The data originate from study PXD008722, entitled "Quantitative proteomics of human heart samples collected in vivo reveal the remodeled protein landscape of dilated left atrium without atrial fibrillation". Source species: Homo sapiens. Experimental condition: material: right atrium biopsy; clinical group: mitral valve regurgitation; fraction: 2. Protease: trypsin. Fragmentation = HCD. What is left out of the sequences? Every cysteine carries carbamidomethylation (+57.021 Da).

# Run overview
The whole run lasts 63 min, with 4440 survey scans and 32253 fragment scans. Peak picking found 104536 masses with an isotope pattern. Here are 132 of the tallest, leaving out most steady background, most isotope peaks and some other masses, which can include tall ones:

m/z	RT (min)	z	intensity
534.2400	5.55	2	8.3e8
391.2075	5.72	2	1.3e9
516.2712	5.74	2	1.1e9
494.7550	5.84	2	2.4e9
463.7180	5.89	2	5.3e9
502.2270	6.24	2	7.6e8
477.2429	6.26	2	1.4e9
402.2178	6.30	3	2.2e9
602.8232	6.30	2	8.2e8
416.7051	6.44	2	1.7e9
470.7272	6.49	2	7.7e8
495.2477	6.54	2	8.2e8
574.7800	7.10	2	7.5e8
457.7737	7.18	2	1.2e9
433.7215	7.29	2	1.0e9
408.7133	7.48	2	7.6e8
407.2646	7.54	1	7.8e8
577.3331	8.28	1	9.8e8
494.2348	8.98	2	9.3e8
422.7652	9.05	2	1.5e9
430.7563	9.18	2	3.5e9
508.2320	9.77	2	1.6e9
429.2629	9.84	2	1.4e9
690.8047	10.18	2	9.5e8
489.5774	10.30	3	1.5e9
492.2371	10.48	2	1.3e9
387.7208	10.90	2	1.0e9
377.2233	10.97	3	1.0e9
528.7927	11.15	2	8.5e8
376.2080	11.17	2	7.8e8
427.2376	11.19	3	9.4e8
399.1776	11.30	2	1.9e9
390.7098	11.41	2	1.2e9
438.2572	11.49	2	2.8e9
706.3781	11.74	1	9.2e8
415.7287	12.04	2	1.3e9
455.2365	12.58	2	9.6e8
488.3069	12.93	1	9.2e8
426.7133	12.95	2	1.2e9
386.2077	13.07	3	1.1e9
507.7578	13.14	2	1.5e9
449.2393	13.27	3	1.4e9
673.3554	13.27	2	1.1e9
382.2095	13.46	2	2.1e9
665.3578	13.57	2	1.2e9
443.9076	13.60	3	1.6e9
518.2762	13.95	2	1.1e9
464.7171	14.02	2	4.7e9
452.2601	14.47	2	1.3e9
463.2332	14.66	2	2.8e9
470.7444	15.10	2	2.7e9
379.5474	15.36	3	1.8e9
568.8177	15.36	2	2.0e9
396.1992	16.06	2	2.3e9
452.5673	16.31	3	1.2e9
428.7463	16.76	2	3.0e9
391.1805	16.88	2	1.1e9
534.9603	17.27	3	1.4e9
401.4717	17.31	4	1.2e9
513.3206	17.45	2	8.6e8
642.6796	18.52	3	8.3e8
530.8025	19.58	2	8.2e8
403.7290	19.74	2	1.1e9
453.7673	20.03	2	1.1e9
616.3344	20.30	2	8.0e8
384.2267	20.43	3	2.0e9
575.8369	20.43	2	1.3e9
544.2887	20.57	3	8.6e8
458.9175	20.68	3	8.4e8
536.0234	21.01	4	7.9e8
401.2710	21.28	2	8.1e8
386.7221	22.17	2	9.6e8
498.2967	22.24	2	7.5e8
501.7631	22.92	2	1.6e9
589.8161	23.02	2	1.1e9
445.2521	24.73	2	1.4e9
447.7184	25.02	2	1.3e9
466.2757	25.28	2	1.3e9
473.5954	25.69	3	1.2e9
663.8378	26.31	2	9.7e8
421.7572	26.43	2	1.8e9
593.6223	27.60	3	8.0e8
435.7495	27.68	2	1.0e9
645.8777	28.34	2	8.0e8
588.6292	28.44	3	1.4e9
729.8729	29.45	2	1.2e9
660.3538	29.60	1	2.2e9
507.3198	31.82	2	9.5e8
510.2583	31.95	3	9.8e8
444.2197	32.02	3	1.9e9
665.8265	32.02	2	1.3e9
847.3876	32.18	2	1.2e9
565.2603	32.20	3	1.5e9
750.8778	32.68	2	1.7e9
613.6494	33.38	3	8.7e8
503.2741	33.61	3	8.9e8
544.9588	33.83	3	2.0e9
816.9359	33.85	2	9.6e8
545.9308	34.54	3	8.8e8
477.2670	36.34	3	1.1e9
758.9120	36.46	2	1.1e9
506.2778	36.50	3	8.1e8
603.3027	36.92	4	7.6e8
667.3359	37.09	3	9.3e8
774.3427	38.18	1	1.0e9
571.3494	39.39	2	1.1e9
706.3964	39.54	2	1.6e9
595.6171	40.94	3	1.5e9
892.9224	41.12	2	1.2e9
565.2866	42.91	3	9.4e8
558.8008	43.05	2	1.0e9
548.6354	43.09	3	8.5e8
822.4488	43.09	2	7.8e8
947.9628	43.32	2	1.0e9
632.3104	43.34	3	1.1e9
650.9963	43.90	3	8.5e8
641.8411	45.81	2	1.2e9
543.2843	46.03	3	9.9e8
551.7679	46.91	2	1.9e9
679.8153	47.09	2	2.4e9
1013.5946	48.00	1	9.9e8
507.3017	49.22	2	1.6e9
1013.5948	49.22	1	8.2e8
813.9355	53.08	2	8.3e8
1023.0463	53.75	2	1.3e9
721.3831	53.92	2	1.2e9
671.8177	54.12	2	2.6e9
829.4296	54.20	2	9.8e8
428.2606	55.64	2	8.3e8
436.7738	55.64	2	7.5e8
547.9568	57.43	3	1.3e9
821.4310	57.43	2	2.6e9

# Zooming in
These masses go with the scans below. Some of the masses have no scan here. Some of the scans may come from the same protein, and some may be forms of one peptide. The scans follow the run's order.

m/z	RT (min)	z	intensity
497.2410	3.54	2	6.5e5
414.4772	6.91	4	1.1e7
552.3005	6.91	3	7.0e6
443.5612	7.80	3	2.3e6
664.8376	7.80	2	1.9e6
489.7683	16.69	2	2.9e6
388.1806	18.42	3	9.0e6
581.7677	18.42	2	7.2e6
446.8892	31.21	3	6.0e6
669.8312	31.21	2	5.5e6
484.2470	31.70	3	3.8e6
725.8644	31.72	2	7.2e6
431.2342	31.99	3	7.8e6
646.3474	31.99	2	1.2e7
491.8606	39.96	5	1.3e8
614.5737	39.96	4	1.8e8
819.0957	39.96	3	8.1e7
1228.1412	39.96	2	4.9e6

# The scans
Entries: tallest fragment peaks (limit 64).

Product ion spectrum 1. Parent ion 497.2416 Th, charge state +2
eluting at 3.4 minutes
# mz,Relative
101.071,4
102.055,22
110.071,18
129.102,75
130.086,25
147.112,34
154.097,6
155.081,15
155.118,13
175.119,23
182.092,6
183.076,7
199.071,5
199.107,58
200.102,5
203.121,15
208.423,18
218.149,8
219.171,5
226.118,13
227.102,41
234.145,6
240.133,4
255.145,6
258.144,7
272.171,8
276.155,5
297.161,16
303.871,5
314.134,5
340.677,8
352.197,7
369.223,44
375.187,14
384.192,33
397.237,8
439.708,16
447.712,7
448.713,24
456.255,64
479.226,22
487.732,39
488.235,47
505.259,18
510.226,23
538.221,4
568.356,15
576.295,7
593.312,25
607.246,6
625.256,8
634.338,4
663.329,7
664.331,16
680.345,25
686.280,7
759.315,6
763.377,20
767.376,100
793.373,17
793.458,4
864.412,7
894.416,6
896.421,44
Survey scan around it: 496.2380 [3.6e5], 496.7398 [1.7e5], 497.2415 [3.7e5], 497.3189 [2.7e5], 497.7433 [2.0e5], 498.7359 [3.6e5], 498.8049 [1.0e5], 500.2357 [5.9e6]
Suggested sequence: PESSHSPPR [near certain, 99%]
Peak labels:
m/z 175.12: y1
m/z 272.17: y2
m/z 369.22: y3
m/z 456.26: y4
m/z 593.31: y5
m/z 297.16: y5++
m/z 680.35: y6
m/z 340.68: y6++
m/z 767.38: y7
m/z 384.19: y7++
m/z 896.42: y8
m/z 448.71: y8++
m/z 227.10: b2
m/z 314.13: b3
m/z 538.22: b5
m/z 625.26: b6
m/z 255.15: y2-NH3
m/z 352.20: y3-NH3
m/z 375.19: y7-H2O++
m/z 439.71: y8-H2O++
m/z 607.25: b6-H2O
m/z 199.11: a2
m/z 510.23: a5
m/z 488.24: prec-H2O++
m/z 102.06: Imm-E
m/z 110.07: Imm-H

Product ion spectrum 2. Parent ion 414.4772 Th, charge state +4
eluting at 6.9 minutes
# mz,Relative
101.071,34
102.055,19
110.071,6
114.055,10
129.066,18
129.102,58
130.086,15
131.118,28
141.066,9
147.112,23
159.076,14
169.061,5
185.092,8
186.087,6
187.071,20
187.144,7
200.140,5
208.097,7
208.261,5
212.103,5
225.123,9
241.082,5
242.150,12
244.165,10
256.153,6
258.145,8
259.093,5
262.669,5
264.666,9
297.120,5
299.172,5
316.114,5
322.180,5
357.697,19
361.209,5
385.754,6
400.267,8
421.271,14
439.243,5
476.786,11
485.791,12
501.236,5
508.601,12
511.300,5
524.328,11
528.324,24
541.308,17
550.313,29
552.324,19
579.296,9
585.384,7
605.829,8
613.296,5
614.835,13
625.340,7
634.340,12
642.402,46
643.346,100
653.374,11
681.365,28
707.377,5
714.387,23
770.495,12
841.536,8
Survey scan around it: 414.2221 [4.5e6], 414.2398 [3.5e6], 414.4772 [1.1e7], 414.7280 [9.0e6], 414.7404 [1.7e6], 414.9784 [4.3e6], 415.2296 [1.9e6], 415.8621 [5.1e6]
Suggested sequence: LQGAGEEEAKGGKRPK [near certain, 99%]
Peak labels:
m/z 147.11: y1
m/z 244.17: y2
m/z 400.27: y3
m/z 585.38: y5
m/z 642.40: y6
m/z 770.50: y7
m/z 385.75: y7++
m/z 841.54: y8
m/z 421.27: y8++
m/z 485.79: y9++
m/z 550.31: y10++
m/z 614.84: y11++
m/z 643.35: y12++
m/z 707.38: y14++
m/z 242.15: b2
m/z 299.17: b3
m/z 129.10: y1-H2O
m/z 130.09: y1-NH3
m/z 476.79: y9-H2O++
m/z 541.31: y10-H2O++
m/z 605.83: y11-H2O++
m/z 634.34: y12-H2O++
m/z 225.12: b2-NH3
m/z 129.07: int(GA)
m/z 159.08: int(GE-CO)
m/z 169.06: int(GE-H2O)
m/z 186.09: int(QG)
m/z 187.07: int(GE)
m/z 200.14: int(AK)
m/z 241.08: int(EE-H2O)
m/z 259.09: int(EE)
m/z 316.11: int(GEE)
m/z 101.07: Imm-Q
m/z 102.06: Imm-E

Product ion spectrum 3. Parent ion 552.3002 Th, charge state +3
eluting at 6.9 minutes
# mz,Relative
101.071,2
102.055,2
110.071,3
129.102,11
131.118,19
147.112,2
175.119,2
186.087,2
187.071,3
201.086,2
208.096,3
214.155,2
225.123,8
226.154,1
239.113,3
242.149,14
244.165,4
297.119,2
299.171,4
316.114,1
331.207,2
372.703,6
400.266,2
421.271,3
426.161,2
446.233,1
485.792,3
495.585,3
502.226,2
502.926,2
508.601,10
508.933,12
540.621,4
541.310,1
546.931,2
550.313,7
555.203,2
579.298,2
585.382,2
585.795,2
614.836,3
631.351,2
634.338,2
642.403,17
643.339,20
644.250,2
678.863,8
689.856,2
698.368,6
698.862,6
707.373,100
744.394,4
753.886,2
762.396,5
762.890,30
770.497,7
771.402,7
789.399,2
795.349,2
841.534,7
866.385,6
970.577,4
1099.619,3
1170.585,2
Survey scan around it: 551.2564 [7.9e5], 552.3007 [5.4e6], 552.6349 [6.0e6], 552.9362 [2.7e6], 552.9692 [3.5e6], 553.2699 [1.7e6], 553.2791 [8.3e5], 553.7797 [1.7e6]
The same neutral mass as scan 2, in a different charge state and at about the same time. Recurring here: scan 2's y7, y8, y8++, y9++, y10++, y11++, y12++ and y14++.
Suggested sequence: LQGAGEEEAKGGKRPK [near certain, 99%]
Peak labels:
m/z 147.11: y1
m/z 244.17: y2
m/z 400.27: y3
m/z 585.38: y5
m/z 642.40: y6
m/z 770.50: y7
m/z 841.53: y8
m/z 421.27: y8++
m/z 970.58: y9
m/z 485.79: y9++
m/z 1099.62: y10
m/z 550.31: y10++
m/z 614.84: y11++
m/z 643.34: y12++
m/z 678.86: y13++
m/z 707.37: y14++
m/z 771.40: y15++
m/z 242.15: b2
m/z 299.17: b3
m/z 129.10: y1-H2O
m/z 226.15: y2-H2O
m/z 541.31: y10-H2O++
m/z 634.34: y12-H2O++
m/z 698.37: y14-H2O++
m/z 698.86: y14-NH3++
m/z 762.40: y15-H2O++
m/z 762.89: y15-NH3++
m/z 225.12: b2-NH3
m/z 214.16: a2
m/z 186.09: int(QG)
m/z 187.07: int(GE)
m/z 201.09: int(EA)
m/z 316.11: int(GEE)
m/z 101.07: Imm-Q
m/z 102.06: Imm-E

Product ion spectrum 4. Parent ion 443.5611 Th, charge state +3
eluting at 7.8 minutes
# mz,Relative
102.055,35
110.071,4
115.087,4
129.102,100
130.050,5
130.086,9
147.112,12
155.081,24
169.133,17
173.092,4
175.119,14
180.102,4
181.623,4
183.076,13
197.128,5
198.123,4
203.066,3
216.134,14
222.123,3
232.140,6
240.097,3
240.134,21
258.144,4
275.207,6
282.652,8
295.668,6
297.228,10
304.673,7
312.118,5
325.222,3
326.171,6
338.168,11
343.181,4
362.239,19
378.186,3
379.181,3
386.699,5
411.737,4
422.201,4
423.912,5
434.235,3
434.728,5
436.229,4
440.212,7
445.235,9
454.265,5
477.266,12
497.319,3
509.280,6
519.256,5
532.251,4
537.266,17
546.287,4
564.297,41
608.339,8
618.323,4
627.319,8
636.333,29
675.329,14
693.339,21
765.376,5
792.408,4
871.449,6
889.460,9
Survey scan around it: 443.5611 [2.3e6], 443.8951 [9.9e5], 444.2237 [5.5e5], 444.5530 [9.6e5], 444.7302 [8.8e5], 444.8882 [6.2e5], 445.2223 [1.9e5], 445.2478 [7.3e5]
Suggested sequence: (-17.03)-QAEKPVESDSKK [near certain, 99%]
Peak labels:
m/z 147.11: y1
m/z 275.21: y2
m/z 362.24: y3
m/z 181.62: y3++
m/z 477.27: y4
m/z 564.30: y5
m/z 282.65: y5++
m/z 693.34: y6
m/z 792.41: y7
m/z 889.46: y8
m/z 445.24: y8++
m/z 509.28: y9++
m/z 183.08: b2
m/z 312.12: b3
m/z 440.21: b4
m/z 537.27: b5
m/z 636.33: b6
m/z 765.38: b7
m/z 129.10: y1-H2O
m/z 130.09: y1-NH3
m/z 546.29: y5-H2O
m/z 675.33: y6-H2O
m/z 338.17: y6-H2O++
m/z 871.45: y8-H2O
m/z 436.23: y8-H2O++
m/z 422.20: b4-H2O
m/z 519.26: b5-H2O
m/z 618.32: b6-H2O
m/z 155.08: a2
m/z 608.34: a6
m/z 169.13: int(PV-CO)
m/z 197.13: int(PV)
m/z 198.12: int(SK-H2O)
m/z 203.07: int(SD)
m/z 216.13: int(SK)
m/z 240.13: int(EK-H2O)
m/z 258.14: int(EK)
m/z 325.22: int(KPV)
m/z 326.17: int(PVE)
m/z 454.27: int(EKPV)
m/z 102.06: Imm-E

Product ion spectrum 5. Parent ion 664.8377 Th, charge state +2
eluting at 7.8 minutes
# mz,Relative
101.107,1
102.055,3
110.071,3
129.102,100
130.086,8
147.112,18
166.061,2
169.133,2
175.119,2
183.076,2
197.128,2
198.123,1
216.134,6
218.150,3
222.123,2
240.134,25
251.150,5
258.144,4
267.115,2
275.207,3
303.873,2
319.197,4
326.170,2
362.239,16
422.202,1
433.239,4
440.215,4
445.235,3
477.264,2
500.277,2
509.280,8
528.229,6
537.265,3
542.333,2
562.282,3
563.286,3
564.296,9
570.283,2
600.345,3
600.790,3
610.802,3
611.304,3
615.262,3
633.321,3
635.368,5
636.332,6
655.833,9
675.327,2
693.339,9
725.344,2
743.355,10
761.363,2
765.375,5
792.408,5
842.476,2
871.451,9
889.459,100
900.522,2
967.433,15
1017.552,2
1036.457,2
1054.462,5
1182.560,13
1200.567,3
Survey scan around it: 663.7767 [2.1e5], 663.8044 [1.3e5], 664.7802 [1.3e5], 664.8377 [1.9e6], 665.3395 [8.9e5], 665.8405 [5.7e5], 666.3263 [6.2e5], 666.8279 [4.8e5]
The same neutral mass as scan 4, in a different charge state and at about the same time. Recurring here: scan 4's y3, y4, y5, y6, y7, y8, y8++ and y9++.
Suggested sequence: (-17.03)-QAEKPVESDSKK [near certain, 99%]
Peak labels:
m/z 147.11: y1
m/z 275.21: y2
m/z 362.24: y3
m/z 477.26: y4
m/z 564.30: y5
m/z 693.34: y6
m/z 792.41: y7
m/z 889.46: y8
m/z 445.24: y8++
m/z 1017.55: y9
m/z 509.28: y9++
m/z 183.08: b2
m/z 440.22: b4
m/z 537.27: b5
m/z 636.33: b6
m/z 765.38: b7
m/z 967.43: b9
m/z 1054.46: b10
m/z 1182.56: b11
m/z 129.10: y1-H2O
m/z 130.09: y1-NH3
m/z 675.33: y6-H2O
m/z 871.45: y8-H2O
m/z 500.28: y9-H2O++
m/z 422.20: b4-H2O
m/z 1036.46: b10-H2O
m/z 655.83: prec-H2O++
m/z 169.13: int(PV-CO)
m/z 197.13: int(PV)
m/z 198.12: int(SK-H2O)
m/z 216.13: int(SK)
m/z 240.13: int(EK-H2O)
m/z 258.14: int(EK)
m/z 326.17: int(PVE)
m/z 528.23: int(PVESD)
m/z 615.26: int(PVESDS)
m/z 101.11: Imm-K
m/z 102.06: Imm-E

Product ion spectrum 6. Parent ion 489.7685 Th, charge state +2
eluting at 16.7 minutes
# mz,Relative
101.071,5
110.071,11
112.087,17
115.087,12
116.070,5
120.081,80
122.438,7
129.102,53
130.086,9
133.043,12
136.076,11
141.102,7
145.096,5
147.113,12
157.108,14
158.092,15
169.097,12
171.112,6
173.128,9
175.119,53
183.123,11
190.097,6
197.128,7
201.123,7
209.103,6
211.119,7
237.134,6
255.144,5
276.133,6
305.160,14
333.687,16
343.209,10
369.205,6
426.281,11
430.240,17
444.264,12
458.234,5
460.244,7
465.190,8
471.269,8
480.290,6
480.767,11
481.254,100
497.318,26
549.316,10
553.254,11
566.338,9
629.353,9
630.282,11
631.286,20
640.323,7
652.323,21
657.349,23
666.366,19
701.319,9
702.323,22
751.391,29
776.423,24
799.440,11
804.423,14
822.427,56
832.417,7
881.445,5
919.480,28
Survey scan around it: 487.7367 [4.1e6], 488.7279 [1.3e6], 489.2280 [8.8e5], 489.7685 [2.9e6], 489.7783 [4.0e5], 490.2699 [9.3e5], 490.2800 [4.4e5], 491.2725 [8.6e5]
Suggested sequence: RAVVACFR [near certain, 99%]
Peak labels:
m/z 175.12: y1
m/z 553.25: y4
m/z 652.32: y5
m/z 751.39: y6
m/z 822.43: y7
m/z 426.28: b4
m/z 497.32: b5
m/z 657.35: b6
m/z 804.42: b7
m/z 157.11: y1-H2O
m/z 158.09: y1-NH3
m/z 305.16: y2-NH3
m/z 465.19: y3-NH3
m/z 211.12: b2-NH3
m/z 480.29: b5-NH3
m/z 640.32: b6-NH3
m/z 629.35: a6
m/z 776.42: a7
m/z 480.77: prec-H2O++
m/z 481.25: prec-NH3++
m/z 171.11: int(AV)
m/z 112.09: Imm-R-NH3
m/z 120.08: Imm-F
m/z 133.04: Imm-C(cam)

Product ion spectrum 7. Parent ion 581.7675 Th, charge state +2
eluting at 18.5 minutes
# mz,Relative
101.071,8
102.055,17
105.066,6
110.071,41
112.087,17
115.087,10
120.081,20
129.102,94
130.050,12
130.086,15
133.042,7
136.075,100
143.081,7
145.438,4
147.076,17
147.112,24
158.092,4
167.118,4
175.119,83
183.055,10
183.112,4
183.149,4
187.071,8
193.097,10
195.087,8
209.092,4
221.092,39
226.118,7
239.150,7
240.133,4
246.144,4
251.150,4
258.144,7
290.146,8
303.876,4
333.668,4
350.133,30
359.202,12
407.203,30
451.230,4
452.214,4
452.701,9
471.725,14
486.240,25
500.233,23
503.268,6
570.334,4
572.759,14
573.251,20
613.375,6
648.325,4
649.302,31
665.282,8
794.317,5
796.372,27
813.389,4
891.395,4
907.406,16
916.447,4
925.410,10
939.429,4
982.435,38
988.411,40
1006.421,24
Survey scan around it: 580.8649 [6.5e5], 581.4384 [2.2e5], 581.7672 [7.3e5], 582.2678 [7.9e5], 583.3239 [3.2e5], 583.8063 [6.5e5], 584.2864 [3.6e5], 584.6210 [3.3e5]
Suggested sequence: YGEFYGRDR [near certain, 99%]
Peak labels:
m/z 175.12: y1
m/z 290.15: y2
m/z 503.27: y4
m/z 333.67: y5++
m/z 407.20: y6++
m/z 471.73: y7++
m/z 500.23: y8++
m/z 221.09: b2
m/z 350.13: b3
m/z 988.41: b8
m/z 158.09: y1-NH3
m/z 486.24: y4-NH3
m/z 648.33: y5-H2O
m/z 649.30: y5-NH3
m/z 796.37: y6-NH3
m/z 925.41: y7-NH3
m/z 982.44: y8-NH3
m/z 193.10: a2
m/z 572.76: prec-H2O++
m/z 573.25: prec-NH3++
m/z 187.07: int(GE)
m/z 102.06: Imm-E
m/z 112.09: Imm-R-NH3
m/z 120.08: Imm-F
m/z 136.08: Imm-Y

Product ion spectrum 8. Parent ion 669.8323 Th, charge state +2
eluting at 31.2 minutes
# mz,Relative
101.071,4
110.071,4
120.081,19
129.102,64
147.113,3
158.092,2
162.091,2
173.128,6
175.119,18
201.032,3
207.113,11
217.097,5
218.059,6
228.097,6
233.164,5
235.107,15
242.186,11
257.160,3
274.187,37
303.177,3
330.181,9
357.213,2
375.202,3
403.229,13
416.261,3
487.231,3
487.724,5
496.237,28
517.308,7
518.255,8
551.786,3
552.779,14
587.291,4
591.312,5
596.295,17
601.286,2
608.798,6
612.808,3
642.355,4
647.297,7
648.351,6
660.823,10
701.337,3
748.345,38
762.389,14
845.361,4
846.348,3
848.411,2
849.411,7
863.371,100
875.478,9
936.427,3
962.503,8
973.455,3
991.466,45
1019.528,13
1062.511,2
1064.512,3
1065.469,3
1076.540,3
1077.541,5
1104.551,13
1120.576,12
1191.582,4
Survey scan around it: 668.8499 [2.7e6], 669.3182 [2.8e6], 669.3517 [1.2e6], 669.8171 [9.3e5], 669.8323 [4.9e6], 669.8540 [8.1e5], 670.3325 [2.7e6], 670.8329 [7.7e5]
Suggested sequence: FSLKDTEDEVR [near certain, 99%]
Peak labels:
m/z 175.12: y1
m/z 274.19: y2
m/z 403.23: y3
m/z 518.26: y4
m/z 647.30: y5
m/z 748.35: y6
m/z 863.37: y7
m/z 991.47: y8
m/z 496.24: y8++
m/z 1104.55: y9
m/z 552.78: y9++
m/z 1191.58: y10
m/z 596.30: y10++
m/z 235.11: b2
m/z 591.31: b5
m/z 936.43: b8
m/z 1065.47: b9
m/z 158.09: y1-NH3
m/z 257.16: y2-NH3
m/z 845.36: y7-H2O
m/z 846.35: y7-NH3
m/z 973.46: y8-H2O
m/z 487.23: y8-H2O++
m/z 487.72: y8-NH3++
m/z 587.29: y10-H2O++
m/z 217.10: b2-H2O
m/z 330.18: b3-H2O
m/z 207.11: a2
m/z 660.82: prec-H2O++
m/z 242.19: int(LK)
m/z 357.21: int(LKD)
m/z 120.08: Imm-F

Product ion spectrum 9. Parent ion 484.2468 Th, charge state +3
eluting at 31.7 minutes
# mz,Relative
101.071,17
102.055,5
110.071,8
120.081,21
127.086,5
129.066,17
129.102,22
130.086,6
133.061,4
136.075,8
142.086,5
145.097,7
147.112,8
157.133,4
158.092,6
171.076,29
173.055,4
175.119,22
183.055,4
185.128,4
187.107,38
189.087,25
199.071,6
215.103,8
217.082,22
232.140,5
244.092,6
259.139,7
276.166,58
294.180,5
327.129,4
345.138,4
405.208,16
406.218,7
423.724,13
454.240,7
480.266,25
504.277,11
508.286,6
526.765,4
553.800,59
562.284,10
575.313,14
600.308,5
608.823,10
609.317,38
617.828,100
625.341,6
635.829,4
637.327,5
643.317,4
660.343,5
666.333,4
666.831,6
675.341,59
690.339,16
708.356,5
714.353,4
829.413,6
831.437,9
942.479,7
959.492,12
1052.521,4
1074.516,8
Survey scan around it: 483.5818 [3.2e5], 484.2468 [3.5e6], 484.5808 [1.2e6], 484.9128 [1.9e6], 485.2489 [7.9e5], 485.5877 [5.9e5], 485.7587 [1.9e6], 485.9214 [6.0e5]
Suggested sequence: TDQFLRDAVETR [near certain, 99%]
Peak labels:
m/z 175.12: y1
m/z 276.17: y2
m/z 405.21: y3
m/z 504.28: y4
m/z 575.31: y5
m/z 690.34: y6
m/z 423.72: y7++
m/z 480.27: y8++
m/z 553.80: y9++
m/z 617.83: y10++
m/z 675.34: y11++
m/z 217.08: b2
m/z 345.14: b3
m/z 158.09: y1-NH3
m/z 259.14: y2-NH3
m/z 829.41: y7-NH3
m/z 608.82: y10-H2O++
m/z 609.32: y10-NH3++
m/z 666.33: y11-H2O++
m/z 666.83: y11-NH3++
m/z 199.07: b2-H2O
m/z 327.13: b3-H2O
m/z 189.09: a2
m/z 244.09: int(DQ)
m/z 101.07: Imm-Q
m/z 102.06: Imm-E
m/z 120.08: Imm-F

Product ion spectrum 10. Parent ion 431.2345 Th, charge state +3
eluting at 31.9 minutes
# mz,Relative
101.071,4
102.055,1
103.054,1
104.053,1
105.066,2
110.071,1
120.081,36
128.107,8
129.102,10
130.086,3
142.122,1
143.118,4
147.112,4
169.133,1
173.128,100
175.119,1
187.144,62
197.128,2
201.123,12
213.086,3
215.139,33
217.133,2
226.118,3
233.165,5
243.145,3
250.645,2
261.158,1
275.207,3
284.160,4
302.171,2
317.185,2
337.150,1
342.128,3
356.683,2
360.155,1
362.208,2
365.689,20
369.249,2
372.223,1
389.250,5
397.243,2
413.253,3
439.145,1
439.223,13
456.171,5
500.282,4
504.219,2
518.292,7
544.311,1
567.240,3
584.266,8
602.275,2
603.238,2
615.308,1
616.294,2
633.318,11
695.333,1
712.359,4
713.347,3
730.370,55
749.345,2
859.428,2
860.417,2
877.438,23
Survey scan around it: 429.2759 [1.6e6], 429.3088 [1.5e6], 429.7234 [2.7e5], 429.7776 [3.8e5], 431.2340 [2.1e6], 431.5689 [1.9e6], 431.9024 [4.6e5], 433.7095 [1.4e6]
Suggested sequence: SITLFPDENKK [near certain, 99%]
Peak labels:
m/z 147.11: y1
m/z 275.21: y2
m/z 389.25: y3
m/z 518.29: y4
m/z 633.32: y5
m/z 730.37: y6
m/z 365.69: y6++
m/z 877.44: y7
m/z 439.22: y7++
m/z 201.12: b2
m/z 302.17: b3
m/z 129.10: y1-H2O
m/z 130.09: y1-NH3
m/z 372.22: y3-NH3
m/z 500.28: y4-H2O
m/z 250.65: y4-H2O++
m/z 615.31: y5-H2O
m/z 616.29: y5-NH3
m/z 712.36: y6-H2O
m/z 713.35: y6-NH3
m/z 356.68: y6-H2O++
m/z 859.43: y7-H2O
m/z 860.42: y7-NH3
m/z 284.16: b3-H2O
m/z 397.24: b4-H2O
m/z 544.31: b5-H2O
m/z 173.13: a2
m/z 187.14: int(IT-CO)
m/z 197.13: int(IT-H2O)
m/z 213.09: int(PD)
m/z 215.14: int(IT)
m/z 233.17: int(LF-CO)
m/z 243.15: int(NK)
m/z 261.16: int(LF)
m/z 342.13: int(PDE)
m/z 360.16: int(FPD)
m/z 362.21: int(TLF)
m/z 456.17: int(PDEN)
m/z 584.27: int(PDENK)
m/z 102.06: Imm-E
m/z 120.08: Imm-F

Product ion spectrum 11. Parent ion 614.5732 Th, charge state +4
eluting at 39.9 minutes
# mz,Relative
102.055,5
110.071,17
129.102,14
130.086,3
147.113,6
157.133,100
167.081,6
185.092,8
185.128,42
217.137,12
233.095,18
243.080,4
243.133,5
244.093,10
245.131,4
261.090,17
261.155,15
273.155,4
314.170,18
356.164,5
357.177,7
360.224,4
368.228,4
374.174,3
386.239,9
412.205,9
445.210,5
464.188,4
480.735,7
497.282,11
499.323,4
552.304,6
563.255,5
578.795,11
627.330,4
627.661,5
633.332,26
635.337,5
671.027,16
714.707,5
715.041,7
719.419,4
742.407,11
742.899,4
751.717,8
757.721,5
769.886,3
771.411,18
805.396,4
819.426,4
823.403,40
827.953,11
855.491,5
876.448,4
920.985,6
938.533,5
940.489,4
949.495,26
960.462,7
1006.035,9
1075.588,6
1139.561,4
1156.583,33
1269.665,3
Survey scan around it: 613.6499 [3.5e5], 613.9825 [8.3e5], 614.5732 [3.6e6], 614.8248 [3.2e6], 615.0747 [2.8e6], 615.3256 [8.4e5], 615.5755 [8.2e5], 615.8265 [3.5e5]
Suggested sequence: AIEMLGGELGSKIPVHPNDHVNK [near certain, 99%]
Peak labels:
m/z 147.11: y1
m/z 261.16: y2
m/z 360.22: y3
m/z 497.28: y4
m/z 823.40: y7
m/z 412.21: y7++
m/z 960.46: y8
m/z 480.74: y8++
m/z 1156.58: y10
m/z 578.80: y10++
m/z 1269.67: y11
m/z 635.34: y11++
m/z 742.90: y13++
m/z 771.41: y14++
m/z 827.95: y15++
m/z 552.30: y15+++
m/z 920.99: y17++
m/z 949.50: y18++
m/z 633.33: y18+++
m/z 1006.04: y19++
m/z 671.03: y19+++
m/z 714.71: y20+++
m/z 757.72: y21+++
m/z 185.13: b2
m/z 314.17: b3
m/z 445.21: b4
m/z 129.10: y1-H2O
m/z 130.09: y1-NH3
m/z 805.40: y7-H2O
m/z 1139.56: y10-NH3
m/z 940.49: y18-H2O++
m/z 157.13: a2
m/z 217.14: int(ML-CO)
m/z 233.10: int(EM-CO)
m/z 243.08: int(EM-H2O)
m/z 243.13: int(IE)
m/z 244.09: int(GGE)
m/z 245.13: int(ML)
m/z 261.09: int(EM)
m/z 273.16: int(GSK)
m/z 356.16: int(IEM-H2O)
m/z 357.18: int(LGGE)
m/z 374.17: int(IEM)
m/z 386.24: int(LGSK)
m/z 464.19: int(HPND)
m/z 563.26: int(PNDHV)
m/z 102.06: Imm-E
m/z 110.07: Imm-H
m/z 715.04: y20+++ iso1

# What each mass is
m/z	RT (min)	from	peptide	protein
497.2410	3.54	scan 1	PESSHSPPR	COQ9
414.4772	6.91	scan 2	LQGAGEEEAKGGKRPK	RYR2
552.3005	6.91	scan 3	LQGAGEEEAKGGKRPK	RYR2
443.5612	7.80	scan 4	(-17.03)-QAEKPVESDSKK	RYR2
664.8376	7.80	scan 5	(-17.03)-QAEKPVESDSKK	RYR2
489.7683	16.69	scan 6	RAVVACFR	RYR2 (or a close relative)
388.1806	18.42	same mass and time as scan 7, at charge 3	YGEFYGRDR	RYR2
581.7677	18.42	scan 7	YGEFYGRDR	RYR2
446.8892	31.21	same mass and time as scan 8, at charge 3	FSLKDTEDEVR	RYR2
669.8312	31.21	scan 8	FSLKDTEDEVR	RYR2
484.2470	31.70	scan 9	TDQFLRDAVETR	COQ9
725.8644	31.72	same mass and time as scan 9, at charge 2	TDQFLRDAVETR	COQ9
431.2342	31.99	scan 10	SITLFPDENKK	RYR2
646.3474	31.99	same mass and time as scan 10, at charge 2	SITLFPDENKK	RYR2
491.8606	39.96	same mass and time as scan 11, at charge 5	AIEMLGGELGSKIPVHPNDHVNK	FH
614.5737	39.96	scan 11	AIEMLGGELGSKIPVHPNDHVNK	FH
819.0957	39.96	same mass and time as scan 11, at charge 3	AIEMLGGELGSKIPVHPNDHVNK	FH
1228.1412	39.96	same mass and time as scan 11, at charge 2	AIEMLGGELGSKIPVHPNDHVNK	FH

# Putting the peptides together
- Scans 1 and 9: 2 peptides of Ubiquinone biosynthesis protein COQ9, mitochondrial (COQ9, O75208). These scans cover residues 73-81 and 178-189 of its 318 residues.
- Scans 2, 3, 4, 5, 6, 7, 8 and 10: 6 peptides of Ryanodine receptor 2 (RYR2, Q92736). These scans cover residues 1735-1745, 1875-1890, 2043-2054, 3496-3506, 3597-3604 and 4657-4665 of its 4967 residues. 1 of the peptides could also come from a close relative.